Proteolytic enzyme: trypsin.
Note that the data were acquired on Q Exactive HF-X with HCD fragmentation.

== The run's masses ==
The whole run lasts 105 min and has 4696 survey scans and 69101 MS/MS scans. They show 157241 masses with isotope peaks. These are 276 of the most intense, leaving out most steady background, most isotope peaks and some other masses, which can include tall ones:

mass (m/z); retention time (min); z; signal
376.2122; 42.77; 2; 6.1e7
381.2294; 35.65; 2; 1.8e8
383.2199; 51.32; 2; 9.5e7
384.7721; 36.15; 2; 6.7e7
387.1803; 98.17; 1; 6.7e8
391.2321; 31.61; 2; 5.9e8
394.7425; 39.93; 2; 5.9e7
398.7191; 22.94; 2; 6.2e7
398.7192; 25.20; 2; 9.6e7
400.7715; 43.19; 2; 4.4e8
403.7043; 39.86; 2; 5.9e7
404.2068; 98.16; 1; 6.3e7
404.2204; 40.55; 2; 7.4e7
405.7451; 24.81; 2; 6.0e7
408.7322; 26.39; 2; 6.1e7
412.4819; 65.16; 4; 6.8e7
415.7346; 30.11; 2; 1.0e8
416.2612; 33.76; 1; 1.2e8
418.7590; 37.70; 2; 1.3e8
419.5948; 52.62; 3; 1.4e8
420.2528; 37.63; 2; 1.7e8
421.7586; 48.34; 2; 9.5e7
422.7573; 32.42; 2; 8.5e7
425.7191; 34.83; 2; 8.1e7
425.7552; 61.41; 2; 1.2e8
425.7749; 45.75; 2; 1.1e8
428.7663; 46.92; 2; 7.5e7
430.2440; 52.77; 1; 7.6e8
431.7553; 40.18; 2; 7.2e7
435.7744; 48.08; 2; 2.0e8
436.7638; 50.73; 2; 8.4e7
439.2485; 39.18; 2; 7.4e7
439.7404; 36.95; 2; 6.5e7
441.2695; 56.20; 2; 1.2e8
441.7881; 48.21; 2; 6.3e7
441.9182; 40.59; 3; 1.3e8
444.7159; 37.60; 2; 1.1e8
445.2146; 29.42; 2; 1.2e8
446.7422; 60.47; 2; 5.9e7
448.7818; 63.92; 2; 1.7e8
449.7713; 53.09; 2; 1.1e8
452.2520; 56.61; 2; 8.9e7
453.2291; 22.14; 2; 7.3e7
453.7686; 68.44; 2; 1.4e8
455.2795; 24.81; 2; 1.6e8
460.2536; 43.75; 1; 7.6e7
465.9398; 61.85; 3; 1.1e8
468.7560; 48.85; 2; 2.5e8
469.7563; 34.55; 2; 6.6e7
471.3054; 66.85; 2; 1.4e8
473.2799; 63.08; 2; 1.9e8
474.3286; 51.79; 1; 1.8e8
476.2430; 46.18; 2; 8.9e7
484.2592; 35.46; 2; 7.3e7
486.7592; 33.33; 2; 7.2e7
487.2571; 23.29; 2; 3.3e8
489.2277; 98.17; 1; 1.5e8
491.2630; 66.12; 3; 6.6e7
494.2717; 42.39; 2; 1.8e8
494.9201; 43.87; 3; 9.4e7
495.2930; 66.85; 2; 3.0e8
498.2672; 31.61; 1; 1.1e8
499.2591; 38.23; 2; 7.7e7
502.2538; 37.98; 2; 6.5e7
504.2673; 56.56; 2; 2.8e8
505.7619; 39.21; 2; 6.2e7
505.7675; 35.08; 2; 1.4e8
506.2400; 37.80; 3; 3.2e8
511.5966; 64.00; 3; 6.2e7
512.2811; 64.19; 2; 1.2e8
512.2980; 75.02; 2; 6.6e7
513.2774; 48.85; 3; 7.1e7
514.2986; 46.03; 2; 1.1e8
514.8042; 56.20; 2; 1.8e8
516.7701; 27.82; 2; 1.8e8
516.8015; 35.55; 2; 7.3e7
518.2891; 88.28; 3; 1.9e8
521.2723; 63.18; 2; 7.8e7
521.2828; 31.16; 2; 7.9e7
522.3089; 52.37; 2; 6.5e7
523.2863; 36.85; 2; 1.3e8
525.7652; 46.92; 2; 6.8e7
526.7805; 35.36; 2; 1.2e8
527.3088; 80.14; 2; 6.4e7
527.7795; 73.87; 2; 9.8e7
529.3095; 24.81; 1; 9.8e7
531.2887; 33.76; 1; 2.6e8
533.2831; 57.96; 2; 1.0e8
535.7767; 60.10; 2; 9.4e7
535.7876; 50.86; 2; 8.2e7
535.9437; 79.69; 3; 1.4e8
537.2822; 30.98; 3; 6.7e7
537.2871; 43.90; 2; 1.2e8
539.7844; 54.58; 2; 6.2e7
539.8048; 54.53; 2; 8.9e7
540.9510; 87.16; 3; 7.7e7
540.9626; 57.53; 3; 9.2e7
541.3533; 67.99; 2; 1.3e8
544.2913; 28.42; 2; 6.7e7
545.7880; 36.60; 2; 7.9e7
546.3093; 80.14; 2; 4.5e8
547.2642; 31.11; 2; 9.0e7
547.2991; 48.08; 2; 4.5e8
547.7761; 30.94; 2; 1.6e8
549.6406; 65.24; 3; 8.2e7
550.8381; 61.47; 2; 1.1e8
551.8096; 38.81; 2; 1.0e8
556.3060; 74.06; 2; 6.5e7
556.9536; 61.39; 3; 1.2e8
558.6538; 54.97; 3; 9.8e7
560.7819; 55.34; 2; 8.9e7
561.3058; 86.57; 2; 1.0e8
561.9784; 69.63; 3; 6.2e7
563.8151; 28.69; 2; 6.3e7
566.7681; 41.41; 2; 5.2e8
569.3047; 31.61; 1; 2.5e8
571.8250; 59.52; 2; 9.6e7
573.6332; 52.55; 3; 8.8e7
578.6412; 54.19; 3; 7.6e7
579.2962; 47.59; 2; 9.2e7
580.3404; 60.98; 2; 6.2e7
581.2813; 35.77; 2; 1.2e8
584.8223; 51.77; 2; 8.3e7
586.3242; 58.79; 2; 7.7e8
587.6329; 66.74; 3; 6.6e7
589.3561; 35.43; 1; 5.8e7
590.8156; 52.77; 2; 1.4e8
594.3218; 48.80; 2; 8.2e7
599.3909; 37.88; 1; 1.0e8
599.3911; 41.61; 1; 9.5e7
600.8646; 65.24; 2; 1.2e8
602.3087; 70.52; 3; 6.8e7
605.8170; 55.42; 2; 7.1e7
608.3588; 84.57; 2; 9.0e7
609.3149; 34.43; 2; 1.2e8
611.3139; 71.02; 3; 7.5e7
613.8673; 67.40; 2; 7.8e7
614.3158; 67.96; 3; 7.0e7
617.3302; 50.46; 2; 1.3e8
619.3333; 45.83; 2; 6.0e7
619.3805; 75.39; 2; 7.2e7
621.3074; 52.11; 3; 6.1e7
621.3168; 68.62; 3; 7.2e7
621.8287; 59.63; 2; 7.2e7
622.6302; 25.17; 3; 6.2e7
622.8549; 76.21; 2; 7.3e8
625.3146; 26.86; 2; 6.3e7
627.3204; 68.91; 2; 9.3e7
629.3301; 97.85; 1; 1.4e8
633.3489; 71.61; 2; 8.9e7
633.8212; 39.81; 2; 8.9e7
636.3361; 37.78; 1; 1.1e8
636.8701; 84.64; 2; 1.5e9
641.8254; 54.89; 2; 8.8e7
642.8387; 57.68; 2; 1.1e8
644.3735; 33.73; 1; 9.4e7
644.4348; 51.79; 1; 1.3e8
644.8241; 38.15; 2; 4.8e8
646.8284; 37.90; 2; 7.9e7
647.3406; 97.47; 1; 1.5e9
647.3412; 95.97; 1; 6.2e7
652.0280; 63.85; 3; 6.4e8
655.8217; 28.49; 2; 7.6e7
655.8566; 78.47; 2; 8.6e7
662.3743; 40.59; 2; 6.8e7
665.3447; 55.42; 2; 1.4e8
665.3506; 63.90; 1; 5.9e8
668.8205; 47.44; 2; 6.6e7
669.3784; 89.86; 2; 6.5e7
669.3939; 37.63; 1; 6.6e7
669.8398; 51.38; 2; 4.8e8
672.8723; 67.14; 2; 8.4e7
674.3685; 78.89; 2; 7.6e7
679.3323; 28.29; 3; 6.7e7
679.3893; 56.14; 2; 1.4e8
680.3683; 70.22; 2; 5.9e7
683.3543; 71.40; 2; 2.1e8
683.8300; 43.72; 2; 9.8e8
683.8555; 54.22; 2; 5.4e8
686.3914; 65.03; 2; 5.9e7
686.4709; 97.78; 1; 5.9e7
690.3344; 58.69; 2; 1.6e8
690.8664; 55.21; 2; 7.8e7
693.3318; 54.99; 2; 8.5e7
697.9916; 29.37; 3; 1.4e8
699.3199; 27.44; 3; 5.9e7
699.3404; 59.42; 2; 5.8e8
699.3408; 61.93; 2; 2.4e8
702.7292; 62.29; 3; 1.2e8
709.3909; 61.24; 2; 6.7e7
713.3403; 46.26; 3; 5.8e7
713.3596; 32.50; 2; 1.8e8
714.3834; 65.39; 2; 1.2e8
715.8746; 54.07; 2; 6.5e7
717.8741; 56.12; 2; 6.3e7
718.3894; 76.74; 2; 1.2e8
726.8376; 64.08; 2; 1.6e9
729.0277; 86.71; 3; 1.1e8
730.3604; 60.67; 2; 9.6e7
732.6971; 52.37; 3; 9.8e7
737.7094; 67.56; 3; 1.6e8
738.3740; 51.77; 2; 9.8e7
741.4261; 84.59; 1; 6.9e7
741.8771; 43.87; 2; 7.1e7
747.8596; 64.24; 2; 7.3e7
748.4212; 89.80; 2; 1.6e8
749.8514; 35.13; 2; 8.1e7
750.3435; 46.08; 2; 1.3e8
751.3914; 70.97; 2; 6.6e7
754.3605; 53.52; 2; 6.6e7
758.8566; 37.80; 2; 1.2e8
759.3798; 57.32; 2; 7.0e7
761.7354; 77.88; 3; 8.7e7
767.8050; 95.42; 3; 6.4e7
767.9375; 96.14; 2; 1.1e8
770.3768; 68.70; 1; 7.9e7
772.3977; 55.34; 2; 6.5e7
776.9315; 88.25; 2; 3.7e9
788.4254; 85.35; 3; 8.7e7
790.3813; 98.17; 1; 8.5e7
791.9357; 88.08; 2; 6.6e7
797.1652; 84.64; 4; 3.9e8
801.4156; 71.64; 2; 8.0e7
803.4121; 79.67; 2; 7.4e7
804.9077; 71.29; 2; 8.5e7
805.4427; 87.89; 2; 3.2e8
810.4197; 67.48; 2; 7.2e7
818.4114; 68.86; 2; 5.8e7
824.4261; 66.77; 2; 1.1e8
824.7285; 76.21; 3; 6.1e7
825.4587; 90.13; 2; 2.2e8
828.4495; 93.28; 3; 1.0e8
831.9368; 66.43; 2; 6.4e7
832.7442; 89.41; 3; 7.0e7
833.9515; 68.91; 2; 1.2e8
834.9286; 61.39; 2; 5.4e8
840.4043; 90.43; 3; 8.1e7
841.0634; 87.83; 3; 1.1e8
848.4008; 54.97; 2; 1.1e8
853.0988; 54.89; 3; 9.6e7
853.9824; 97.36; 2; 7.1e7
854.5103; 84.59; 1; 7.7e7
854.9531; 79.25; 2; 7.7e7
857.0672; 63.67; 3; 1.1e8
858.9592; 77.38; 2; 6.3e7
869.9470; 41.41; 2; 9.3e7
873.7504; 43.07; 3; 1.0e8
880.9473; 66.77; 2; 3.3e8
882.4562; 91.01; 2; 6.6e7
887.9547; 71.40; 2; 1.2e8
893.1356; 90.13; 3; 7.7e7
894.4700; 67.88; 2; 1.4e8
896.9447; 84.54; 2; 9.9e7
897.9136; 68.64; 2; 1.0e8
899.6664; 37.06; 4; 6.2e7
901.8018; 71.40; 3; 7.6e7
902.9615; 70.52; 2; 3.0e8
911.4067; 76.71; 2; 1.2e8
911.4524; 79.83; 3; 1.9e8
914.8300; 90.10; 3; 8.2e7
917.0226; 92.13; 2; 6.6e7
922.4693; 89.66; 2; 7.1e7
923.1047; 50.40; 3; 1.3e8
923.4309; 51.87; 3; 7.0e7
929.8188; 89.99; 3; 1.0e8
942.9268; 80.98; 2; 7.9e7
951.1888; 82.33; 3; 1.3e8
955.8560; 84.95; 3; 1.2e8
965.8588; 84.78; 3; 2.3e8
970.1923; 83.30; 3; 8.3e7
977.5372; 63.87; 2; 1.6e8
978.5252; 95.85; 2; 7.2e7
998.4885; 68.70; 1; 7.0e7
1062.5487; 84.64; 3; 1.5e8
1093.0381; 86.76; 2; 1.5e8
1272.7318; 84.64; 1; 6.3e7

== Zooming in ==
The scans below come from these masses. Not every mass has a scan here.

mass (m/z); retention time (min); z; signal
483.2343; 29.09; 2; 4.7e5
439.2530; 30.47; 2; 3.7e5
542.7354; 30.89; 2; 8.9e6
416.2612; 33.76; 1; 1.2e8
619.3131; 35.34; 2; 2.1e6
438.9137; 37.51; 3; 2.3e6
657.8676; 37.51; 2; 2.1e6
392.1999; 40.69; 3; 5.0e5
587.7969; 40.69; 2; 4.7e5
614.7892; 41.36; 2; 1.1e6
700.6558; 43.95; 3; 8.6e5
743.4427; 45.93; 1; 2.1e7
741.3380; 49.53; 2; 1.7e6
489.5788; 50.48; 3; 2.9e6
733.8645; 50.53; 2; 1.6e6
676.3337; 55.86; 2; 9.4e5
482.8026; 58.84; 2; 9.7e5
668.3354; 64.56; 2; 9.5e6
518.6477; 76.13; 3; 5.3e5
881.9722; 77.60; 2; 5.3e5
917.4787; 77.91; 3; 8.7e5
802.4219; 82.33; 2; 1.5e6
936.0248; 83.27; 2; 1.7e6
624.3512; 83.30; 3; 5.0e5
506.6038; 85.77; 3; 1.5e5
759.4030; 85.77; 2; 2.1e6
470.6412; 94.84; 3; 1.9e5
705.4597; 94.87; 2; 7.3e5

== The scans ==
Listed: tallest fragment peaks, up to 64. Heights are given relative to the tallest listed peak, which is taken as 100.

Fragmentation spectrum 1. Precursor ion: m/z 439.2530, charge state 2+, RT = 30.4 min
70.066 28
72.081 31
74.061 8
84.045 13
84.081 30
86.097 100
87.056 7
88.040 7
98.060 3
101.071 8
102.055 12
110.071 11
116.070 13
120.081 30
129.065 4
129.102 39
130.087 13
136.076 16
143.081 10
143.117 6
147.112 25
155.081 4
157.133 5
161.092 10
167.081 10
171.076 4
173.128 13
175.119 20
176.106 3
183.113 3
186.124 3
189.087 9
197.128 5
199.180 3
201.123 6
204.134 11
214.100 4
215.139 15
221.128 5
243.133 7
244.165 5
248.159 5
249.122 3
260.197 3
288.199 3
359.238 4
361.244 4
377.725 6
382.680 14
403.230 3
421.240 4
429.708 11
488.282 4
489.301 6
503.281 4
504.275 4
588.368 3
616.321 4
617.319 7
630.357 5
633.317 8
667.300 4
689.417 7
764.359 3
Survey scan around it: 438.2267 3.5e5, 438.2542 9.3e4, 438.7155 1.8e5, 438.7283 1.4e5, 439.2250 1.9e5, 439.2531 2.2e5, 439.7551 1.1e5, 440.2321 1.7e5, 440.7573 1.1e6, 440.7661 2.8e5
Best hit: STTVQLTK, probability 95%
Matched peaks:
147.11	y1
248.16	y2
361.24	y3
489.30	y4
588.37	y5
689.42	y6
189.09	b2
129.10	y1-H2O
130.09	y1-NH3
171.08	b2-H2O
161.09	a2
72.08	imm(V)
74.06	imm(T)
84.05	imm(Q-NH3)
84.08	imm(K-NH3)
86.10	imm(L/I)
101.07	imm(Q)

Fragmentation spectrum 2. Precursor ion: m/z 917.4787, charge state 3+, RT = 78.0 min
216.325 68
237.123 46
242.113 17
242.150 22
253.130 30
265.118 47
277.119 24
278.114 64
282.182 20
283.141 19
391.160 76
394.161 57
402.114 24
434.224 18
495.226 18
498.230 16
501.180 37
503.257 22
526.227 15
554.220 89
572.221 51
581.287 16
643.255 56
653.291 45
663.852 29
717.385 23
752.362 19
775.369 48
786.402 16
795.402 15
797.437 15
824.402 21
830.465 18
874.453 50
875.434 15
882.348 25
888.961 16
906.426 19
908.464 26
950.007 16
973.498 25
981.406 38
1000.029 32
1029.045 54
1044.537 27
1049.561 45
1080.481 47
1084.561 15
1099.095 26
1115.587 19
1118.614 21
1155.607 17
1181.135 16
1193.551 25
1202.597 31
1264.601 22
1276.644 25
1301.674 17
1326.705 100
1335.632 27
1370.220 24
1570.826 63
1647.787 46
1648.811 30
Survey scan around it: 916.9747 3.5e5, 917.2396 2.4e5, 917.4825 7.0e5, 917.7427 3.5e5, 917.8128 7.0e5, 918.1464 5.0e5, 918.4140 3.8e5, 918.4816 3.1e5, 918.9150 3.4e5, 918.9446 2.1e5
Best hit: (+42.01)-AYNYVVTAQKPTAVSAAVVGHFTGEK, probability 99%
Matched peaks:
434.22	y4
581.29	y5
775.37	y7
874.45	y8
973.50	y9
1044.54	y10
1115.59	y11
1202.60	y12
1301.67	y13
1570.83	y16
1000.03	y20++
1049.56	y21++
1099.10	y22++
277.12	b2
391.16	b3
554.22	b4
653.29	b5
752.36	b6
906.43	b8-H2O
526.23	a4
242.15	int AAV

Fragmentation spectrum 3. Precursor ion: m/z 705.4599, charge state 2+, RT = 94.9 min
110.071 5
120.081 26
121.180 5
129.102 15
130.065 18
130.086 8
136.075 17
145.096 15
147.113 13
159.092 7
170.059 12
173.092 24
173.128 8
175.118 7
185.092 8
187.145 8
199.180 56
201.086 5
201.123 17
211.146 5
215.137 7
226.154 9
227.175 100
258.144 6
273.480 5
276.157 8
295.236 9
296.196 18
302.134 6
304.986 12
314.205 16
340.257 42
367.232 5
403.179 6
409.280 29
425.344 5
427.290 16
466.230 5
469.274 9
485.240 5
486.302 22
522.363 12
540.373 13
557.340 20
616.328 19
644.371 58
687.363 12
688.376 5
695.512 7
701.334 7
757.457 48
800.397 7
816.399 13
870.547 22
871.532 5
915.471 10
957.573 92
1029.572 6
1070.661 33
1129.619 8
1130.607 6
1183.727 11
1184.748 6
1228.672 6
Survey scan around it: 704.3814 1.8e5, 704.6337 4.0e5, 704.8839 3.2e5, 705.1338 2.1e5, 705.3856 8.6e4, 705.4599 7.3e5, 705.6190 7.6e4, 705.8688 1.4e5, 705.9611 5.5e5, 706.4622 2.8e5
Best hit: LLLISIISAPTIR, probability 99%
Matched peaks:
175.12	y1
486.30	y4
557.34	y5
644.37	y6
757.46	y7
870.55	y8
957.57	y9
1070.66	y10
1183.73	y11
227.18	b2
340.26	b3
540.37	b5
469.27	y4-NH3
522.36	b5-H2O
199.18	a2
173.13	int IS-CO
187.15	int TI-CO
201.12	int IS
215.14	int TI
296.20	int LIS-H2O
314.21	int LIS
427.29	int LLIS

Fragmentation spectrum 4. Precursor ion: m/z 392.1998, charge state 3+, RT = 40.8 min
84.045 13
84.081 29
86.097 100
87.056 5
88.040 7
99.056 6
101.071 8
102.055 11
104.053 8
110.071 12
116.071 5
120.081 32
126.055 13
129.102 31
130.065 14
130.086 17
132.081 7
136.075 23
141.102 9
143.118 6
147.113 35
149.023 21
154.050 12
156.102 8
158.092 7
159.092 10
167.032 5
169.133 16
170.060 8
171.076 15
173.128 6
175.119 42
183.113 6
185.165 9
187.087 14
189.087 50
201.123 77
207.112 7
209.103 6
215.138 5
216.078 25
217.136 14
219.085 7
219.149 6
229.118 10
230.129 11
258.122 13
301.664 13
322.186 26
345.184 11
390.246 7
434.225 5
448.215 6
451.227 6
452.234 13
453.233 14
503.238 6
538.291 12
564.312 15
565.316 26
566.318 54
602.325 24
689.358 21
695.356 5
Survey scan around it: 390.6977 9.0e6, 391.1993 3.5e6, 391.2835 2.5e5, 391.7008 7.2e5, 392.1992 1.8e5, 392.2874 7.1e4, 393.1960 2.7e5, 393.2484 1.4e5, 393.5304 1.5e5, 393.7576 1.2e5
Best hit: DIAWSPDSKR, probability 95%
Matched peaks:
175.12	y1
390.25	y3
602.33	y5
301.66	y5++
689.36	y6
345.18	y6++
229.12	b2
158.09	y1-NH3
88.04	a1
201.12	a2
84.08	imm(K-NH3)
86.10	imm(L/I)
159.09	imm(W)

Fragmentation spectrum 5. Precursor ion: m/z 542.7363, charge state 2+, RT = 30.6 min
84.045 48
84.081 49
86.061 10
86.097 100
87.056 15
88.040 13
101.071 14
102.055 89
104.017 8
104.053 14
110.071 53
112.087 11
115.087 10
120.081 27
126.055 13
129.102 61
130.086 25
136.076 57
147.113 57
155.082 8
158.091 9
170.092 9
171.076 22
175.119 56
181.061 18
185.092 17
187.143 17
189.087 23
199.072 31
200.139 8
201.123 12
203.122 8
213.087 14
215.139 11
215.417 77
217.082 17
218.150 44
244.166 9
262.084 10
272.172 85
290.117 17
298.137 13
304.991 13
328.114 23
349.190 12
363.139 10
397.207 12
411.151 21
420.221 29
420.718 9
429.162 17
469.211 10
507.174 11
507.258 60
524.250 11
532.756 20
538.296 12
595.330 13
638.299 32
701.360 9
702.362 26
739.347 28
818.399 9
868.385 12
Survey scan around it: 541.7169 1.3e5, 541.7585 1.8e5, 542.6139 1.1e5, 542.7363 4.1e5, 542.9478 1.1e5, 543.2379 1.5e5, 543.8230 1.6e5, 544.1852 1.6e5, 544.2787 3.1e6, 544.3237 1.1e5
Best hit: ESETMSAMAK, probability 99%
Matched peaks:
147.11	y1
218.15	y2
349.19	y3
507.26	y5
638.30	y6
739.35	y7
868.39	y8
217.08	b2
129.10	y1-H2O
130.09	y1-NH3
200.14	y2-H2O
201.12	y2-NH3
469.21	y9-H2O++
199.07	b2-H2O
328.11	b3-H2O
429.16	b4-H2O
102.06	a1
189.09	a2
290.12	int MSA
84.05	imm(E-H2O)
84.08	imm(K-NH3)
104.05	imm(M)

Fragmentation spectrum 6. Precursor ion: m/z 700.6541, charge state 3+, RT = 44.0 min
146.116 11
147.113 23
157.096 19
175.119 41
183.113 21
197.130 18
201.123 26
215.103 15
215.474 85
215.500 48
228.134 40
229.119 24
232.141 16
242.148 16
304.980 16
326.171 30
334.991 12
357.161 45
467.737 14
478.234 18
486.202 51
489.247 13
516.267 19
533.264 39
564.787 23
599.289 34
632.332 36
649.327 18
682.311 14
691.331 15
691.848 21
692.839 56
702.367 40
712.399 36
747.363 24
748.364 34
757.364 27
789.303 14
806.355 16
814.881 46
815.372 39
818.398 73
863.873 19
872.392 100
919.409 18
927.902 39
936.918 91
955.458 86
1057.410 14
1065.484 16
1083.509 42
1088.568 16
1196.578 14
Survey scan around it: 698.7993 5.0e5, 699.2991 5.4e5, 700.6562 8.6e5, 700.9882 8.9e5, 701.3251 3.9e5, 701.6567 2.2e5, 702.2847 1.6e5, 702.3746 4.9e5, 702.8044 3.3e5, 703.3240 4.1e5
Best hit: AGVEDDESTLQHADVTQER, probability 99%
Matched peaks:
175.12	y1
533.26	y4
632.33	y5
747.36	y6
818.40	y7
955.46	y8
478.23	y8++
1083.51	y9
649.33	y11++
692.84	y12++
757.36	y13++
814.88	y14++
872.39	y15++
936.92	y16++
228.13	b3
748.36	y13-H2O++
806.36	y14-NH3++
863.87	y15-NH3++
927.90	y16-H2O++
157.10	int GV
183.11	int VT-H2O
201.12	int VT
215.10	int DV
229.12	int VE
242.15	int LQ

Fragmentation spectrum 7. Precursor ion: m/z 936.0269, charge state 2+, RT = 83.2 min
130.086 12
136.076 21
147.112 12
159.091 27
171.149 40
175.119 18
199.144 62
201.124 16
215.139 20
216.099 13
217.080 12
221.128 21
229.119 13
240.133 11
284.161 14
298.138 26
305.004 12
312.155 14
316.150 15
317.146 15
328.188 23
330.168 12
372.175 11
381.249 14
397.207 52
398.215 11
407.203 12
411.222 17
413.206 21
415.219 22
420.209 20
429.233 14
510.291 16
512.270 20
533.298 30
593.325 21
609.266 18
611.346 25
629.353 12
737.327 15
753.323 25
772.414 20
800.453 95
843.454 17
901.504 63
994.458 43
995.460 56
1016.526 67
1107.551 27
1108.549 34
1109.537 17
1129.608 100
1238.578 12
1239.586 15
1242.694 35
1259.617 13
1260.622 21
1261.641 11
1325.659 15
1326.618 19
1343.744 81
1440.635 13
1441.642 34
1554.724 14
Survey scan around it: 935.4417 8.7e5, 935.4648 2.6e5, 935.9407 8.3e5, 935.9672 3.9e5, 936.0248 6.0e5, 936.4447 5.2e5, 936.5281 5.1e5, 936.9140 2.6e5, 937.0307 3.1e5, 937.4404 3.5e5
Best hit: VVESITIIDTPGILSGEK, probability 99%
Matched peaks:
147.11	y1
420.21	y4
533.30	y5
800.45	y8
901.50	y9
1016.53	y10
1129.61	y11
1242.69	y12
1343.74	y13
199.14	b2
328.19	b3
415.22	b4
629.35	b6
130.09	y1-NH3
316.15	y3-NH3
397.21	b4-H2O
510.29	b5-H2O
611.35	b6-H2O
171.15	a2
201.12	int SI
215.14	int IT
217.08	int ES
229.12	int VE
312.16	int ESI-H2O
330.17	int ESI
381.25	int PGIL
429.23	int VESI

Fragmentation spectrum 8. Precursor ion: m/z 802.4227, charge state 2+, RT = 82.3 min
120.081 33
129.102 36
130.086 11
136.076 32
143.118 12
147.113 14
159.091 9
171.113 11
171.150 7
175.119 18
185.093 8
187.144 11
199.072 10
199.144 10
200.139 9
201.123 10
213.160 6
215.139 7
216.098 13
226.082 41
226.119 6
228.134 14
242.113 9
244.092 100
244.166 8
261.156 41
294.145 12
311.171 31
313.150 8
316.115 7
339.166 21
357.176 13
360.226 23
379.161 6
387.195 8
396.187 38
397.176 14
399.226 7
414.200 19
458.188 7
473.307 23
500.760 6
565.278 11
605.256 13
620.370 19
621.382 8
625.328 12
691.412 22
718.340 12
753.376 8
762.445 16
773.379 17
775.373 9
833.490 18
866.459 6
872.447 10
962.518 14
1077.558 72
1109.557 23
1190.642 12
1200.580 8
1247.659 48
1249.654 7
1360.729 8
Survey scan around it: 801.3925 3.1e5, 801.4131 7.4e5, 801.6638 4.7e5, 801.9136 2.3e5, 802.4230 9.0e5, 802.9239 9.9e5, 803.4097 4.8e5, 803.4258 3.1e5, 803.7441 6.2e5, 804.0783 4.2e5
Best hit: ENIGIDEAAAFLVNK, probability 99%
Matched peaks:
147.11	y1
261.16	y2
360.23	y3
473.31	y4
620.37	y5
691.41	y6
762.45	y7
833.49	y8
962.52	y9
1077.56	y10
1190.64	y11
1247.66	y12
1360.73	y13
244.09	b2
357.18	b3
414.20	b4
129.10	y1-H2O
130.09	y1-NH3
226.08	b2-H2O
339.17	b3-H2O
396.19	b4-H2O
397.18	b4-NH3
216.10	a2
143.12	int IG-CO
171.11	int IG
200.14	int NI-CO
213.16	int LV
228.13	int NI
316.12	int DEA
399.23	int IGID
120.08	imm(F)

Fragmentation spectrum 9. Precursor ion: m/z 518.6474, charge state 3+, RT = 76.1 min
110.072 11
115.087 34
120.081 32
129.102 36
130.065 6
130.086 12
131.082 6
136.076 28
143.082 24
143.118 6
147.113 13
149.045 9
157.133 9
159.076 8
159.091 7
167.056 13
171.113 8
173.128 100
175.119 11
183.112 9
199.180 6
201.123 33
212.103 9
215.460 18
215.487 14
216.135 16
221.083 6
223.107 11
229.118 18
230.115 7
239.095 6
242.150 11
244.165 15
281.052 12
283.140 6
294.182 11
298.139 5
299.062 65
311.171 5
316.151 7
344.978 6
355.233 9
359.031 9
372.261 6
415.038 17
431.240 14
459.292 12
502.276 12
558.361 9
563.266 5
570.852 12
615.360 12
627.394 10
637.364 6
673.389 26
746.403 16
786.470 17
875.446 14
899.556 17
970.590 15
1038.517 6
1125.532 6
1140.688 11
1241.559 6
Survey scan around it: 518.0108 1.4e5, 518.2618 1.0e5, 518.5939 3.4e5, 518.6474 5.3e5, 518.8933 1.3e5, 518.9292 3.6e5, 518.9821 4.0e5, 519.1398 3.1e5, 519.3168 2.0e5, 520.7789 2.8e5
Best hit: AASAIGLALLDVSKPK, probability 99%
Matched peaks:
147.11	y1
244.17	y2
372.26	y3
459.29	y4
558.36	y5
673.39	y6
786.47	y7
899.56	y8
970.59	y9
1140.69	y11
570.85	y11++
627.39	y12++
143.08	b2
230.12	b3
129.10	y1-H2O
130.09	y1-NH3
355.23	y3-NH3
212.10	b3-H2O
283.14	b4-H2O
637.36	b8-H2O
115.09	a2
242.15	int AIG

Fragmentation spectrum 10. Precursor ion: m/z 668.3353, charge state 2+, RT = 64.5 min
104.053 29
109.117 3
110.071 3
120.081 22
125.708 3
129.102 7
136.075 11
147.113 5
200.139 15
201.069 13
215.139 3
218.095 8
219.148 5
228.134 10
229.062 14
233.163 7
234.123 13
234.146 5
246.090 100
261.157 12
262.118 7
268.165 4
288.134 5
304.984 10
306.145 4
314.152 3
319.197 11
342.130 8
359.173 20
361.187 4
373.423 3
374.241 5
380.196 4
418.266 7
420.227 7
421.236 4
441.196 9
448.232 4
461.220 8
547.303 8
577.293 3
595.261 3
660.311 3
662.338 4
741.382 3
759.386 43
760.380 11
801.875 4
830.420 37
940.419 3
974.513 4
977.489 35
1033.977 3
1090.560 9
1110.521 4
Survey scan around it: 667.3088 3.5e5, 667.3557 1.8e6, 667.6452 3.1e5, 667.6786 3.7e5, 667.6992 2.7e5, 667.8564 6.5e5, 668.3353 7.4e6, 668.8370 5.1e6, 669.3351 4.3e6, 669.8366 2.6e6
Best hit: MNIFAPDEVTAK, probability 99%
Matched peaks:
147.11	y1
319.20	y3
418.27	y4
547.30	y5
662.34	y6
759.39	y7
380.20	y7++
830.42	y8
977.49	y9
1090.56	y10
246.09	b2
359.17	b3
129.10	y1-H2O
200.14	y2-H2O
741.38	y7-H2O
229.06	b2-NH3
218.10	a2
228.13	int NI
233.16	int IF-CO
261.16	int IF
342.13	int PDE
441.20	int PDEV
104.05	imm(M)
120.08	imm(F)

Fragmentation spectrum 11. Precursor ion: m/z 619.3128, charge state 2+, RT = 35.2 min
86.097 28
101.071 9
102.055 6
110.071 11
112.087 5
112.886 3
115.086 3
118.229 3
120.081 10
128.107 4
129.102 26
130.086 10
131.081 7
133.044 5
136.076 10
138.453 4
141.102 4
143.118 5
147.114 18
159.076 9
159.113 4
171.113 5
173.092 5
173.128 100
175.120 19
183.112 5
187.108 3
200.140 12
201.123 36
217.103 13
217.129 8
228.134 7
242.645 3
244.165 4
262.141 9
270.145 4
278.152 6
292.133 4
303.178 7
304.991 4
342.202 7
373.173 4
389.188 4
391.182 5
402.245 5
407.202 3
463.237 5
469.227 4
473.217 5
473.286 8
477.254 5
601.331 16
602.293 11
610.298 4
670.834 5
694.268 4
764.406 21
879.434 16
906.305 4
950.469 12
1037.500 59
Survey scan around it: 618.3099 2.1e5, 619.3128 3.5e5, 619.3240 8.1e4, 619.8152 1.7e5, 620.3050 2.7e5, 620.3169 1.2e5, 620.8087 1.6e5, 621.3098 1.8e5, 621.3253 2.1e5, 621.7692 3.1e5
Best hit: TVSADYQAVQR, probability 99%
Matched peaks:
175.12	y1
303.18	y2
402.25	y3
473.29	y4
764.41	y6
879.43	y7
950.47	y8
1037.50	y9
201.12	b2
183.11	b2-H2O
270.15	b3-H2O
173.13	a2
131.08	int SA-CO
143.12	int AV-CO
159.08	int SA
159.11	int VS-CO
171.11	int AV
187.11	int VS
200.14	int VQ-CO
228.13	int VQ
373.17	int VSAD
101.07	imm(Q)
112.09	imm(R-NH3)
136.08	imm(Y)

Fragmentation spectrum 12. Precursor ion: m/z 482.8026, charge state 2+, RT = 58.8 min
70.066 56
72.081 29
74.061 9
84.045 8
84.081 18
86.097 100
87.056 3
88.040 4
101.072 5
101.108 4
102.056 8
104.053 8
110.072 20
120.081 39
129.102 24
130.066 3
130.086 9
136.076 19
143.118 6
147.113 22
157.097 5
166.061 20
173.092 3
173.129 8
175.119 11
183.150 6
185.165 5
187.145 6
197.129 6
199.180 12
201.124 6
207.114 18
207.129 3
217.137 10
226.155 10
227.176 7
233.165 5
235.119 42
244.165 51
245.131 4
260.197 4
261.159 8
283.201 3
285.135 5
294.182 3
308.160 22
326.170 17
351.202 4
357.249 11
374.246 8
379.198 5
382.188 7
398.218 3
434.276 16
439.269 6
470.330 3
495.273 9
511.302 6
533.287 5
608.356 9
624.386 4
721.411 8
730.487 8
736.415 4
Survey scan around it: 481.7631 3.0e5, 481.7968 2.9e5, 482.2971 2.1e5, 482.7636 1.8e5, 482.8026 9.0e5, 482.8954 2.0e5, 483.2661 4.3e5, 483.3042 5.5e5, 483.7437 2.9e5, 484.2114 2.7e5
Best hit: PHFIILPK, probability 99%
Matched peaks:
147.11	y1
244.17	y2
357.25	y3
470.33	y4
730.49	y6
434.28	y7++
235.12	b2
382.19	b3
495.27	b4
608.36	b5
129.10	y1-H2O
130.09	y1-NH3
226.16	y2-H2O
199.18	int II-CO
227.18	int II
233.17	int FI-CO
261.16	int FI
285.14	int HF
374.25	int FII
398.22	int HFI
511.30	int HFII
70.07	imm(P)
84.08	imm(K-NH3)
86.10	imm(L/I)
101.11	imm(K)
110.07	imm(H)
120.08	imm(F)

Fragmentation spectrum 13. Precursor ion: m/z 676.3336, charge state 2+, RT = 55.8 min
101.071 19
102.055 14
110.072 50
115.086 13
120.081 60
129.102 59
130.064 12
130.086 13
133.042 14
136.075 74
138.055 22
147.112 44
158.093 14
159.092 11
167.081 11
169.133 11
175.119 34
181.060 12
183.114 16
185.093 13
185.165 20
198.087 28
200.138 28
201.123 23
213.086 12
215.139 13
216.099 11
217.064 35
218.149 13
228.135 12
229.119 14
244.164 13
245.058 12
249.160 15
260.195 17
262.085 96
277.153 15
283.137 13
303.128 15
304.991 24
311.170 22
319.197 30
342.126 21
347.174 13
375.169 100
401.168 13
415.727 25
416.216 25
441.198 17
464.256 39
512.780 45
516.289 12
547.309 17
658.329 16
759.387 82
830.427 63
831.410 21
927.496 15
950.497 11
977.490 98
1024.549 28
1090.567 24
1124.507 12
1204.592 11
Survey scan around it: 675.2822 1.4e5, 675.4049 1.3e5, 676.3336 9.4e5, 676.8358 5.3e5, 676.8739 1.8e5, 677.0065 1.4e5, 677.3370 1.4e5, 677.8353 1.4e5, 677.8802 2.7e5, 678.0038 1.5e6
Against scan 10, this peptide measures about 16.00 Da heavier. Recurring here: that scan's y1, y3, y5, y7, y8, y9 and y10. Moved by the same mass: scan 10's b2 to 262.09, b3 to 375.17.
Best hit: M(+15.99)NIFAPDEVTAK, probability 99%
Matched peaks:
147.11	y1
218.15	y2
319.20	y3
547.31	y5
759.39	y7
830.43	y8
977.49	y9
1090.57	y10
262.09	b2
375.17	b3
129.10	y1-H2O
130.09	y1-NH3
200.14	y2-H2O
201.12	y2-NH3
198.09	b2-CH4SO
245.06	b2-NH3
311.17	b3-CH4SO
347.17	a3
185.09	int PD-CO
213.09	int PD
228.14	int NI
229.12	int EV
342.13	int PDE
441.20	int PDEV
102.06	imm(E)
120.08	imm(F)

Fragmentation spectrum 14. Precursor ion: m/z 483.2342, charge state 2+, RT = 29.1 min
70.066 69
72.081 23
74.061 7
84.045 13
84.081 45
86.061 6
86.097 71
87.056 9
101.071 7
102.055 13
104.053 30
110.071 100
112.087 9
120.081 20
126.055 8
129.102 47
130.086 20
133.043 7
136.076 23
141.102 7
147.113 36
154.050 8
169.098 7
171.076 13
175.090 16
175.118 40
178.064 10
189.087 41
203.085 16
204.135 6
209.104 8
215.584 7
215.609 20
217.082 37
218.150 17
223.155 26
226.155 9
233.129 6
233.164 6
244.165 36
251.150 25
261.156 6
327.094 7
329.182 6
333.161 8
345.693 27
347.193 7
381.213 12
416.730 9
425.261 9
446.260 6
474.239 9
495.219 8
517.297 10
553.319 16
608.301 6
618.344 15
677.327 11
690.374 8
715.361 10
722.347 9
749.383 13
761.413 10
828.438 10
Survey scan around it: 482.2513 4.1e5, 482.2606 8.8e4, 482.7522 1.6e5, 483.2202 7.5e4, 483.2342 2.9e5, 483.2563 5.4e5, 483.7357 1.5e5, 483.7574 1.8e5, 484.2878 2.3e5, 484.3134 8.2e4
Best hit: SEMTAVEAK, probability 99%
Matched peaks:
147.11	y1
218.15	y2
347.19	y3
446.26	y4
517.30	y5
618.34	y6
749.38	y7
217.08	b2
129.10	y1-H2O
130.09	y1-NH3
329.18	y3-H2O
189.09	a2
72.08	imm(V)
74.06	imm(T)
84.05	imm(E-H2O)
84.08	imm(K-NH3)
102.06	imm(E)
104.05	imm(M)

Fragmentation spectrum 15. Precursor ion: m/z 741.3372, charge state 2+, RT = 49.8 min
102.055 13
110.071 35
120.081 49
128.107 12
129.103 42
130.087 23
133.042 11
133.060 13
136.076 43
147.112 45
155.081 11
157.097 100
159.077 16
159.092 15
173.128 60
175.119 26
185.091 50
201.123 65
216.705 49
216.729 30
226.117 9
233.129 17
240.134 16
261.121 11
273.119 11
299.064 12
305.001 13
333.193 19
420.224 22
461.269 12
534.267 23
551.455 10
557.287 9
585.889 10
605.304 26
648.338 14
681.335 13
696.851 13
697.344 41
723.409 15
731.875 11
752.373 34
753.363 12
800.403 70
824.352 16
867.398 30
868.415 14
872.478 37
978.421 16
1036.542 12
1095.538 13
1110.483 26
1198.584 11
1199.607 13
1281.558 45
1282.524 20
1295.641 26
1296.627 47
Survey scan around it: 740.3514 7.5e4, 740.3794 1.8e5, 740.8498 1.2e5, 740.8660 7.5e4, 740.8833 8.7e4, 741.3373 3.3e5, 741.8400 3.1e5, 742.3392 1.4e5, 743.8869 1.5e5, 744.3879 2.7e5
Best hit: VTGNDQDFANSWK, probability 99%
Matched peaks:
147.11	y1
333.19	y2
420.22	y3
534.27	y4
605.30	y5
752.37	y6
867.40	y7
1110.48	y9
1281.56	y11
201.12	b2
129.10	y1-H2O
130.09	y1-NH3
978.42	y8-NH3
240.13	b3-H2O
173.13	a2
273.12	int TGN
120.08	imm(F)
159.09	imm(W)

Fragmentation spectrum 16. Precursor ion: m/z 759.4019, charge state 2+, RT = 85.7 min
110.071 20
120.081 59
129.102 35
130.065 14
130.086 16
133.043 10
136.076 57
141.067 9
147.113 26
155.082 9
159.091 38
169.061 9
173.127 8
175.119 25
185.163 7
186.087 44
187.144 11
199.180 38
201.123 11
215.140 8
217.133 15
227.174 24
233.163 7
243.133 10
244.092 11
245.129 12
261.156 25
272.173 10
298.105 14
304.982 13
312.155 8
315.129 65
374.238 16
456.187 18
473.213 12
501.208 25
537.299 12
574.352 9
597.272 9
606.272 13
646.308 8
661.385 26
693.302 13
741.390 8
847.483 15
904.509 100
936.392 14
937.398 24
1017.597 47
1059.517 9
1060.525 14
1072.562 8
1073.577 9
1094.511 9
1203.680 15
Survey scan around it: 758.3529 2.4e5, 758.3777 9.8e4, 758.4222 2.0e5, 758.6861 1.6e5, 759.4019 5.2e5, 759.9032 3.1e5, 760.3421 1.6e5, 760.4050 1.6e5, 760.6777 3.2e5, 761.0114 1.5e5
Best hit: ANEWIGSVSSLLGGK, probability 99%
Matched peaks:
147.11	y1
261.16	y3
374.24	y4
574.35	y6
661.39	y7
847.48	y9
904.51	y10
1017.60	y11
1203.68	y12
186.09	b2
315.13	b3
501.21	b4
129.10	y1-H2O
130.09	y1-NH3
169.06	b2-NH3
298.11	b3-NH3
597.27	b5-NH3
473.21	a4
173.13	int SL-CO
199.18	int LL-CO
201.12	int SL
227.17	int LL
244.09	int NE
159.09	imm(W)

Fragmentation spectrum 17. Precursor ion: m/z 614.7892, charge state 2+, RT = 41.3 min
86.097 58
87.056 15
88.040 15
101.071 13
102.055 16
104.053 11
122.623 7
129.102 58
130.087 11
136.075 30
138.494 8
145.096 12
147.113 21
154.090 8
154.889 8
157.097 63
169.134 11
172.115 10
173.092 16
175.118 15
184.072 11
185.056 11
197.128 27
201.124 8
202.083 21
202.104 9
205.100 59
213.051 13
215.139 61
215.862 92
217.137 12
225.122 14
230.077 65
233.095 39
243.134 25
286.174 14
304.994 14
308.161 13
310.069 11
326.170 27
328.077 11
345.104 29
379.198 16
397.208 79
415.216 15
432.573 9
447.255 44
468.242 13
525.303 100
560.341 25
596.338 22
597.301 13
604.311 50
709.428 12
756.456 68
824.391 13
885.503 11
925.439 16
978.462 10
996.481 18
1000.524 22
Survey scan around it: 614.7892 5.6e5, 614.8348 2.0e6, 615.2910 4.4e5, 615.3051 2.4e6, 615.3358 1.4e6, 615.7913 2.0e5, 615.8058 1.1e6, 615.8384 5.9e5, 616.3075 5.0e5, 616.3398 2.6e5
Best hit: TMATGYPQMTK, probability 95%
Matched peaks:
147.11	y1
379.20	y3
604.31	y5
824.39	y7
925.44	y8
996.48	y9
233.10	b2
129.10	y1-H2O
130.09	y1-NH3
978.46	y9-H2O
205.10	a2
101.07	imm(Q)
104.05	imm(M)
136.08	imm(Y)

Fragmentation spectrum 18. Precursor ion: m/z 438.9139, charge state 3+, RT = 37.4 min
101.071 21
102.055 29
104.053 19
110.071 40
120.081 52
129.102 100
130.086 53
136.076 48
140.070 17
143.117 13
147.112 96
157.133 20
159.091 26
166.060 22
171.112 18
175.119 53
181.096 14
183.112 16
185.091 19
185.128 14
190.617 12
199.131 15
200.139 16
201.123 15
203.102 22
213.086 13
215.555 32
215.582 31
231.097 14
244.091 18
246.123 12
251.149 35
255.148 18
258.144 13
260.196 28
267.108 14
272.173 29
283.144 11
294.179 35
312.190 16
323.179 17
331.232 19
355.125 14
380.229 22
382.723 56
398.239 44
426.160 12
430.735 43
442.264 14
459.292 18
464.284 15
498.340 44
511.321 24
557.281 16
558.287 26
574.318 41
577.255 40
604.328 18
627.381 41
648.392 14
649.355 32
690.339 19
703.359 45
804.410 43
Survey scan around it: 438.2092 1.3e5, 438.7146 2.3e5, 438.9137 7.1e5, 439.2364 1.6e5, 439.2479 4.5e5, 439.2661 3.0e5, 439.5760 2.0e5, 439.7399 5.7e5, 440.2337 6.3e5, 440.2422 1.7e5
Best hit: KAPTITEDQAIK, probability 99%
Matched peaks:
147.11	y1
260.20	y2
331.23	y3
459.29	y4
574.32	y5
703.36	y6
804.41	y7
200.14	b2
398.24	b4
511.32	b5
129.10	y1-H2O
130.09	y1-NH3
442.26	y4-NH3
183.11	b2-NH3
380.23	b4-H2O
190.62	b4-H2O++
294.18	int PTI-H2O
312.19	int PTI
101.07	imm(Q)
102.06	imm(E)

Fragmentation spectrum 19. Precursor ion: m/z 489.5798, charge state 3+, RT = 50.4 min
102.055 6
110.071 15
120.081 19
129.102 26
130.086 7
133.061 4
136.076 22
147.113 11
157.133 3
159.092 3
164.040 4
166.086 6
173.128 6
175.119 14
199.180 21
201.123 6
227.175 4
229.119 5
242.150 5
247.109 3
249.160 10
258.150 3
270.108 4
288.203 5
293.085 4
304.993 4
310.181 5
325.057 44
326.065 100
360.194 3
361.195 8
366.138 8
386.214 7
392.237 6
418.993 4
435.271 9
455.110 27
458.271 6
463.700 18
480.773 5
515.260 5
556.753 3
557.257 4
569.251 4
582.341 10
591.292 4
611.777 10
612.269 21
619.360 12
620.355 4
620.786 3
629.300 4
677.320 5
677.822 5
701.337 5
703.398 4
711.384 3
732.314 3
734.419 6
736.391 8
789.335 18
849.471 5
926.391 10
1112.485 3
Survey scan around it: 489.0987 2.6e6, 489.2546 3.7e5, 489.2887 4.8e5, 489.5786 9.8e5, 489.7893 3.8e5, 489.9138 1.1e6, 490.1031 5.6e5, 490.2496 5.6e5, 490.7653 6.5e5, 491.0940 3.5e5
Best hit: ILQSVHGYFSC(+57.02)R, probability 99%
Matched peaks:
175.12	y1
569.25	y4
732.31	y5
789.34	y6
926.39	y7
463.70	y7++
1112.49	y9
556.75	y9++
620.79	y10++
677.32	y11++
227.18	b2
611.78	y10-H2O++
612.27	y10-NH3++
199.18	a2
110.07	imm(H)
120.08	imm(F)
136.08	imm(Y)
557.26	y9++ isotope
677.82	y11++ isotope

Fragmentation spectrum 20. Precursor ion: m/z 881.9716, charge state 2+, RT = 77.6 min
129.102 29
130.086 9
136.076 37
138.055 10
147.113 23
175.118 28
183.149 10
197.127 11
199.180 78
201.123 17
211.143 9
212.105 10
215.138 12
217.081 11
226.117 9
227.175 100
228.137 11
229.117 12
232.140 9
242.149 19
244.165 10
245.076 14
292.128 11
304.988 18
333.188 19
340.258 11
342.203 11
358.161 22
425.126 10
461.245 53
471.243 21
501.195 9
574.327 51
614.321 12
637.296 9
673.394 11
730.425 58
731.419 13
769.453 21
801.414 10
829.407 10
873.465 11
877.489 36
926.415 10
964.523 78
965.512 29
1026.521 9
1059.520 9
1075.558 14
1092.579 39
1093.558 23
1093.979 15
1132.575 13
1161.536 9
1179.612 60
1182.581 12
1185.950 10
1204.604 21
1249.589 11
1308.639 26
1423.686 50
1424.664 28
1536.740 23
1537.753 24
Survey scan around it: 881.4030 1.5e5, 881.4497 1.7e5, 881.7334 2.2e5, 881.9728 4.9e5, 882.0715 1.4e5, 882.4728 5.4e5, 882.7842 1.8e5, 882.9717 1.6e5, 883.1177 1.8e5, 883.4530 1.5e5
Best hit: ILLDESQSFGVLGATGR, probability 99%
Matched peaks:
175.12	y1
232.14	y2
333.19	y3
461.25	y5
574.33	y6
673.39	y7
730.43	y8
877.49	y9
964.52	y10
1092.58	y11
1179.61	y12
1308.64	y13
1423.69	y14
1536.74	y15
227.18	b2
340.26	b3
1075.56	y11-NH3
199.18	a2
873.47	precursor-NH3++
201.12	int LD-CO
217.08	int ES
229.12	int LD
242.15	int LGA
245.08	int DE
292.13	int SFG
342.20	int LLD
358.16	int LDE
471.24	int LLDE
1537.75	y15 isotope

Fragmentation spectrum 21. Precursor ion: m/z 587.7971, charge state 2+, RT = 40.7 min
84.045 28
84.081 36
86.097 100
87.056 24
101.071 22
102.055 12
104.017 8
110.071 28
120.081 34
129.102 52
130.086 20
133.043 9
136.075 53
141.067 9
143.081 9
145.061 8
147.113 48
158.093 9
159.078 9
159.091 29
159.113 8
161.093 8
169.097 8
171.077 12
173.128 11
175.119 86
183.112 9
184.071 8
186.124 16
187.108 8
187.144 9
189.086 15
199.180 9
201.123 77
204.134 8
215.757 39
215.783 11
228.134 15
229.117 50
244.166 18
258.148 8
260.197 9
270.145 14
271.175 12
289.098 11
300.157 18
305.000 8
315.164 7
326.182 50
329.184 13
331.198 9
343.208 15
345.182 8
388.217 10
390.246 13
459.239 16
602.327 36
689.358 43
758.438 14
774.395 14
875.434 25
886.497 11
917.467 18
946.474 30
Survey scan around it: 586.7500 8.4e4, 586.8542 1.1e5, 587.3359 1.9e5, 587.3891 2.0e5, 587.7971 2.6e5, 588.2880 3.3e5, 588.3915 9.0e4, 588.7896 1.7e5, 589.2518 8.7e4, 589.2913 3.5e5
Same neutral mass as scan 4, at another charge and at about the same time. Shared peaks include that scan's b2, y1, y3, y5, y6 and y6++.
Best hit: DIAWSPDSKR, probability 99%
Matched peaks:
175.12	y1
390.25	y3
602.33	y5
689.36	y6
345.18	y6++
875.43	y7
946.47	y8
229.12	b2
300.16	b3
158.09	y1-NH3
201.12	a2
84.08	imm(K-NH3)
86.10	imm(L/I)
159.09	imm(W)

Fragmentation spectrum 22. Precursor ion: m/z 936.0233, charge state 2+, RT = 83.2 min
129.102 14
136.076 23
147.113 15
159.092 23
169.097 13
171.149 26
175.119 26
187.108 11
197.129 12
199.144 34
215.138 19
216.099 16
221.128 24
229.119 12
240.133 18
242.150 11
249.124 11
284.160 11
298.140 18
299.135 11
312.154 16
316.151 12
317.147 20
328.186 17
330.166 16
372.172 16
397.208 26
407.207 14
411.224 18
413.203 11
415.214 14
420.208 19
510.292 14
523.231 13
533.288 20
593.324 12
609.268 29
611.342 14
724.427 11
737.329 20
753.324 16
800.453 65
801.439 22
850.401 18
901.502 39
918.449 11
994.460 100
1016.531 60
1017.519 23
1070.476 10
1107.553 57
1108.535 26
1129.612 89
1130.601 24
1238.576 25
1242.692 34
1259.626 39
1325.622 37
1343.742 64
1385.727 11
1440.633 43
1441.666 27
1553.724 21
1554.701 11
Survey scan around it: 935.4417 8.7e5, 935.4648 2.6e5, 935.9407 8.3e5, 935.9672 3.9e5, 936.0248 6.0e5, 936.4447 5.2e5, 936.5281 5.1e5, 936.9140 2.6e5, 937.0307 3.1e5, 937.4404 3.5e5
Same precursor as scan 7 and at about the same time. Shared peaks include scan 7's y4, y5, y8, y9, y10, y11, y12 and y13.
Best hit: VVESITIIDTPGILSGEK, probability 99%
Matched peaks:
147.11	y1
420.21	y4
533.29	y5
800.45	y8
901.50	y9
1016.53	y10
1129.61	y11
1242.69	y12
1343.74	y13
199.14	b2
328.19	b3
415.21	b4
129.10	y1-H2O
316.15	y3-NH3
397.21	b4-H2O
510.29	b5-H2O
611.34	b6-H2O
724.43	b7-H2O
171.15	a2
312.15	int ESI-H2O
330.17	int ESI

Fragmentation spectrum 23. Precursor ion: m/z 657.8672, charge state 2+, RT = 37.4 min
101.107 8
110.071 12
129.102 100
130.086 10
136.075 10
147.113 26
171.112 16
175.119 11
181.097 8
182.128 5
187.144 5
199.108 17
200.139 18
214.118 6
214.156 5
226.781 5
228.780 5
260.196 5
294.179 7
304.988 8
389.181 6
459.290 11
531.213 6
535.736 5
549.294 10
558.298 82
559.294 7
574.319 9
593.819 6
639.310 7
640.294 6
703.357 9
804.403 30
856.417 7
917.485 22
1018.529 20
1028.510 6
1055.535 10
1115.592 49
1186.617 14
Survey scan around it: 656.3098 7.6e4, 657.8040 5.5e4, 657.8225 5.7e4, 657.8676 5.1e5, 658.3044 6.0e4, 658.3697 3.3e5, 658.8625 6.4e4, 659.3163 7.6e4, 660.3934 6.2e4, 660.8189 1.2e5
Same neutral mass as scan 18, in a different charge state and at about the same time. The peaks in common include scan 18's b2, y1, y2, y4, y5, y6 and y7.
Best hit: KAPTITEDQAIK, probability 99%
Matched peaks:
147.11	y1
260.20	y2
459.29	y4
574.32	y5
703.36	y6
804.40	y7
917.49	y8
1018.53	y9
1115.59	y10
558.30	y10++
1186.62	y11
593.82	y11++
200.14	b2
1055.54	b10
129.10	y1-H2O
130.09	y1-NH3
549.29	y10-H2O++
182.13	b2-H2O
101.11	a1
171.11	int PT-CO
181.10	int PT-H2O
199.11	int PT

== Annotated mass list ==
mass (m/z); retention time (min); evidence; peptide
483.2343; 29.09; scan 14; SEMTAVEAK
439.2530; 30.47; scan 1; STTVQLTK
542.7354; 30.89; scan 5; ESETMSAMAK
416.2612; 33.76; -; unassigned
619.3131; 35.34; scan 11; TVSADYQAVQR
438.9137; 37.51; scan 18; KAPTITEDQAIK
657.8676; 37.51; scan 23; KAPTITEDQAIK
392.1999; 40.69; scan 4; DIAWSPDSKR
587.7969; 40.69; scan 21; DIAWSPDSKR
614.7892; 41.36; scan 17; TMATGYPQMTK
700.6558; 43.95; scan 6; AGVEDDESTLQHADVTQER
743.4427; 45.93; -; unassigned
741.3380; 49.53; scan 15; VTGNDQDFANSWK
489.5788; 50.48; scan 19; ILQSVHGYFSC(+57.02)R
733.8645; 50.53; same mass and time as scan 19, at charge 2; ILQSVHGYFSC(+57.02)R
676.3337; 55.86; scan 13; M(+15.99)NIFAPDEVTAK
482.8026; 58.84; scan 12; PHFIILPK
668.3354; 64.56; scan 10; MNIFAPDEVTAK
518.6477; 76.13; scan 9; AASAIGLALLDVSKPK
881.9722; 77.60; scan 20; ILLDESQSFGVLGATGR
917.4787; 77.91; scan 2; (+42.01)-AYNYVVTAQKPTAVSAAVVGHFTGEK
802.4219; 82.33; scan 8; ENIGIDEAAAFLVNK
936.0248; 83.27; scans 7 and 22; VVESITIIDTPGILSGEK
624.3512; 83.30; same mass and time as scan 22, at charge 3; VVESITIIDTPGILSGEK
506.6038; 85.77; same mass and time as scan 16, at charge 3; ANEWIGSVSSLLGGK
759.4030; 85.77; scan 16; ANEWIGSVSSLLGGK
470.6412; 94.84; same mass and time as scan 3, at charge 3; LLLISIISAPTIR
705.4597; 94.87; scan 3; LLLISIISAPTIR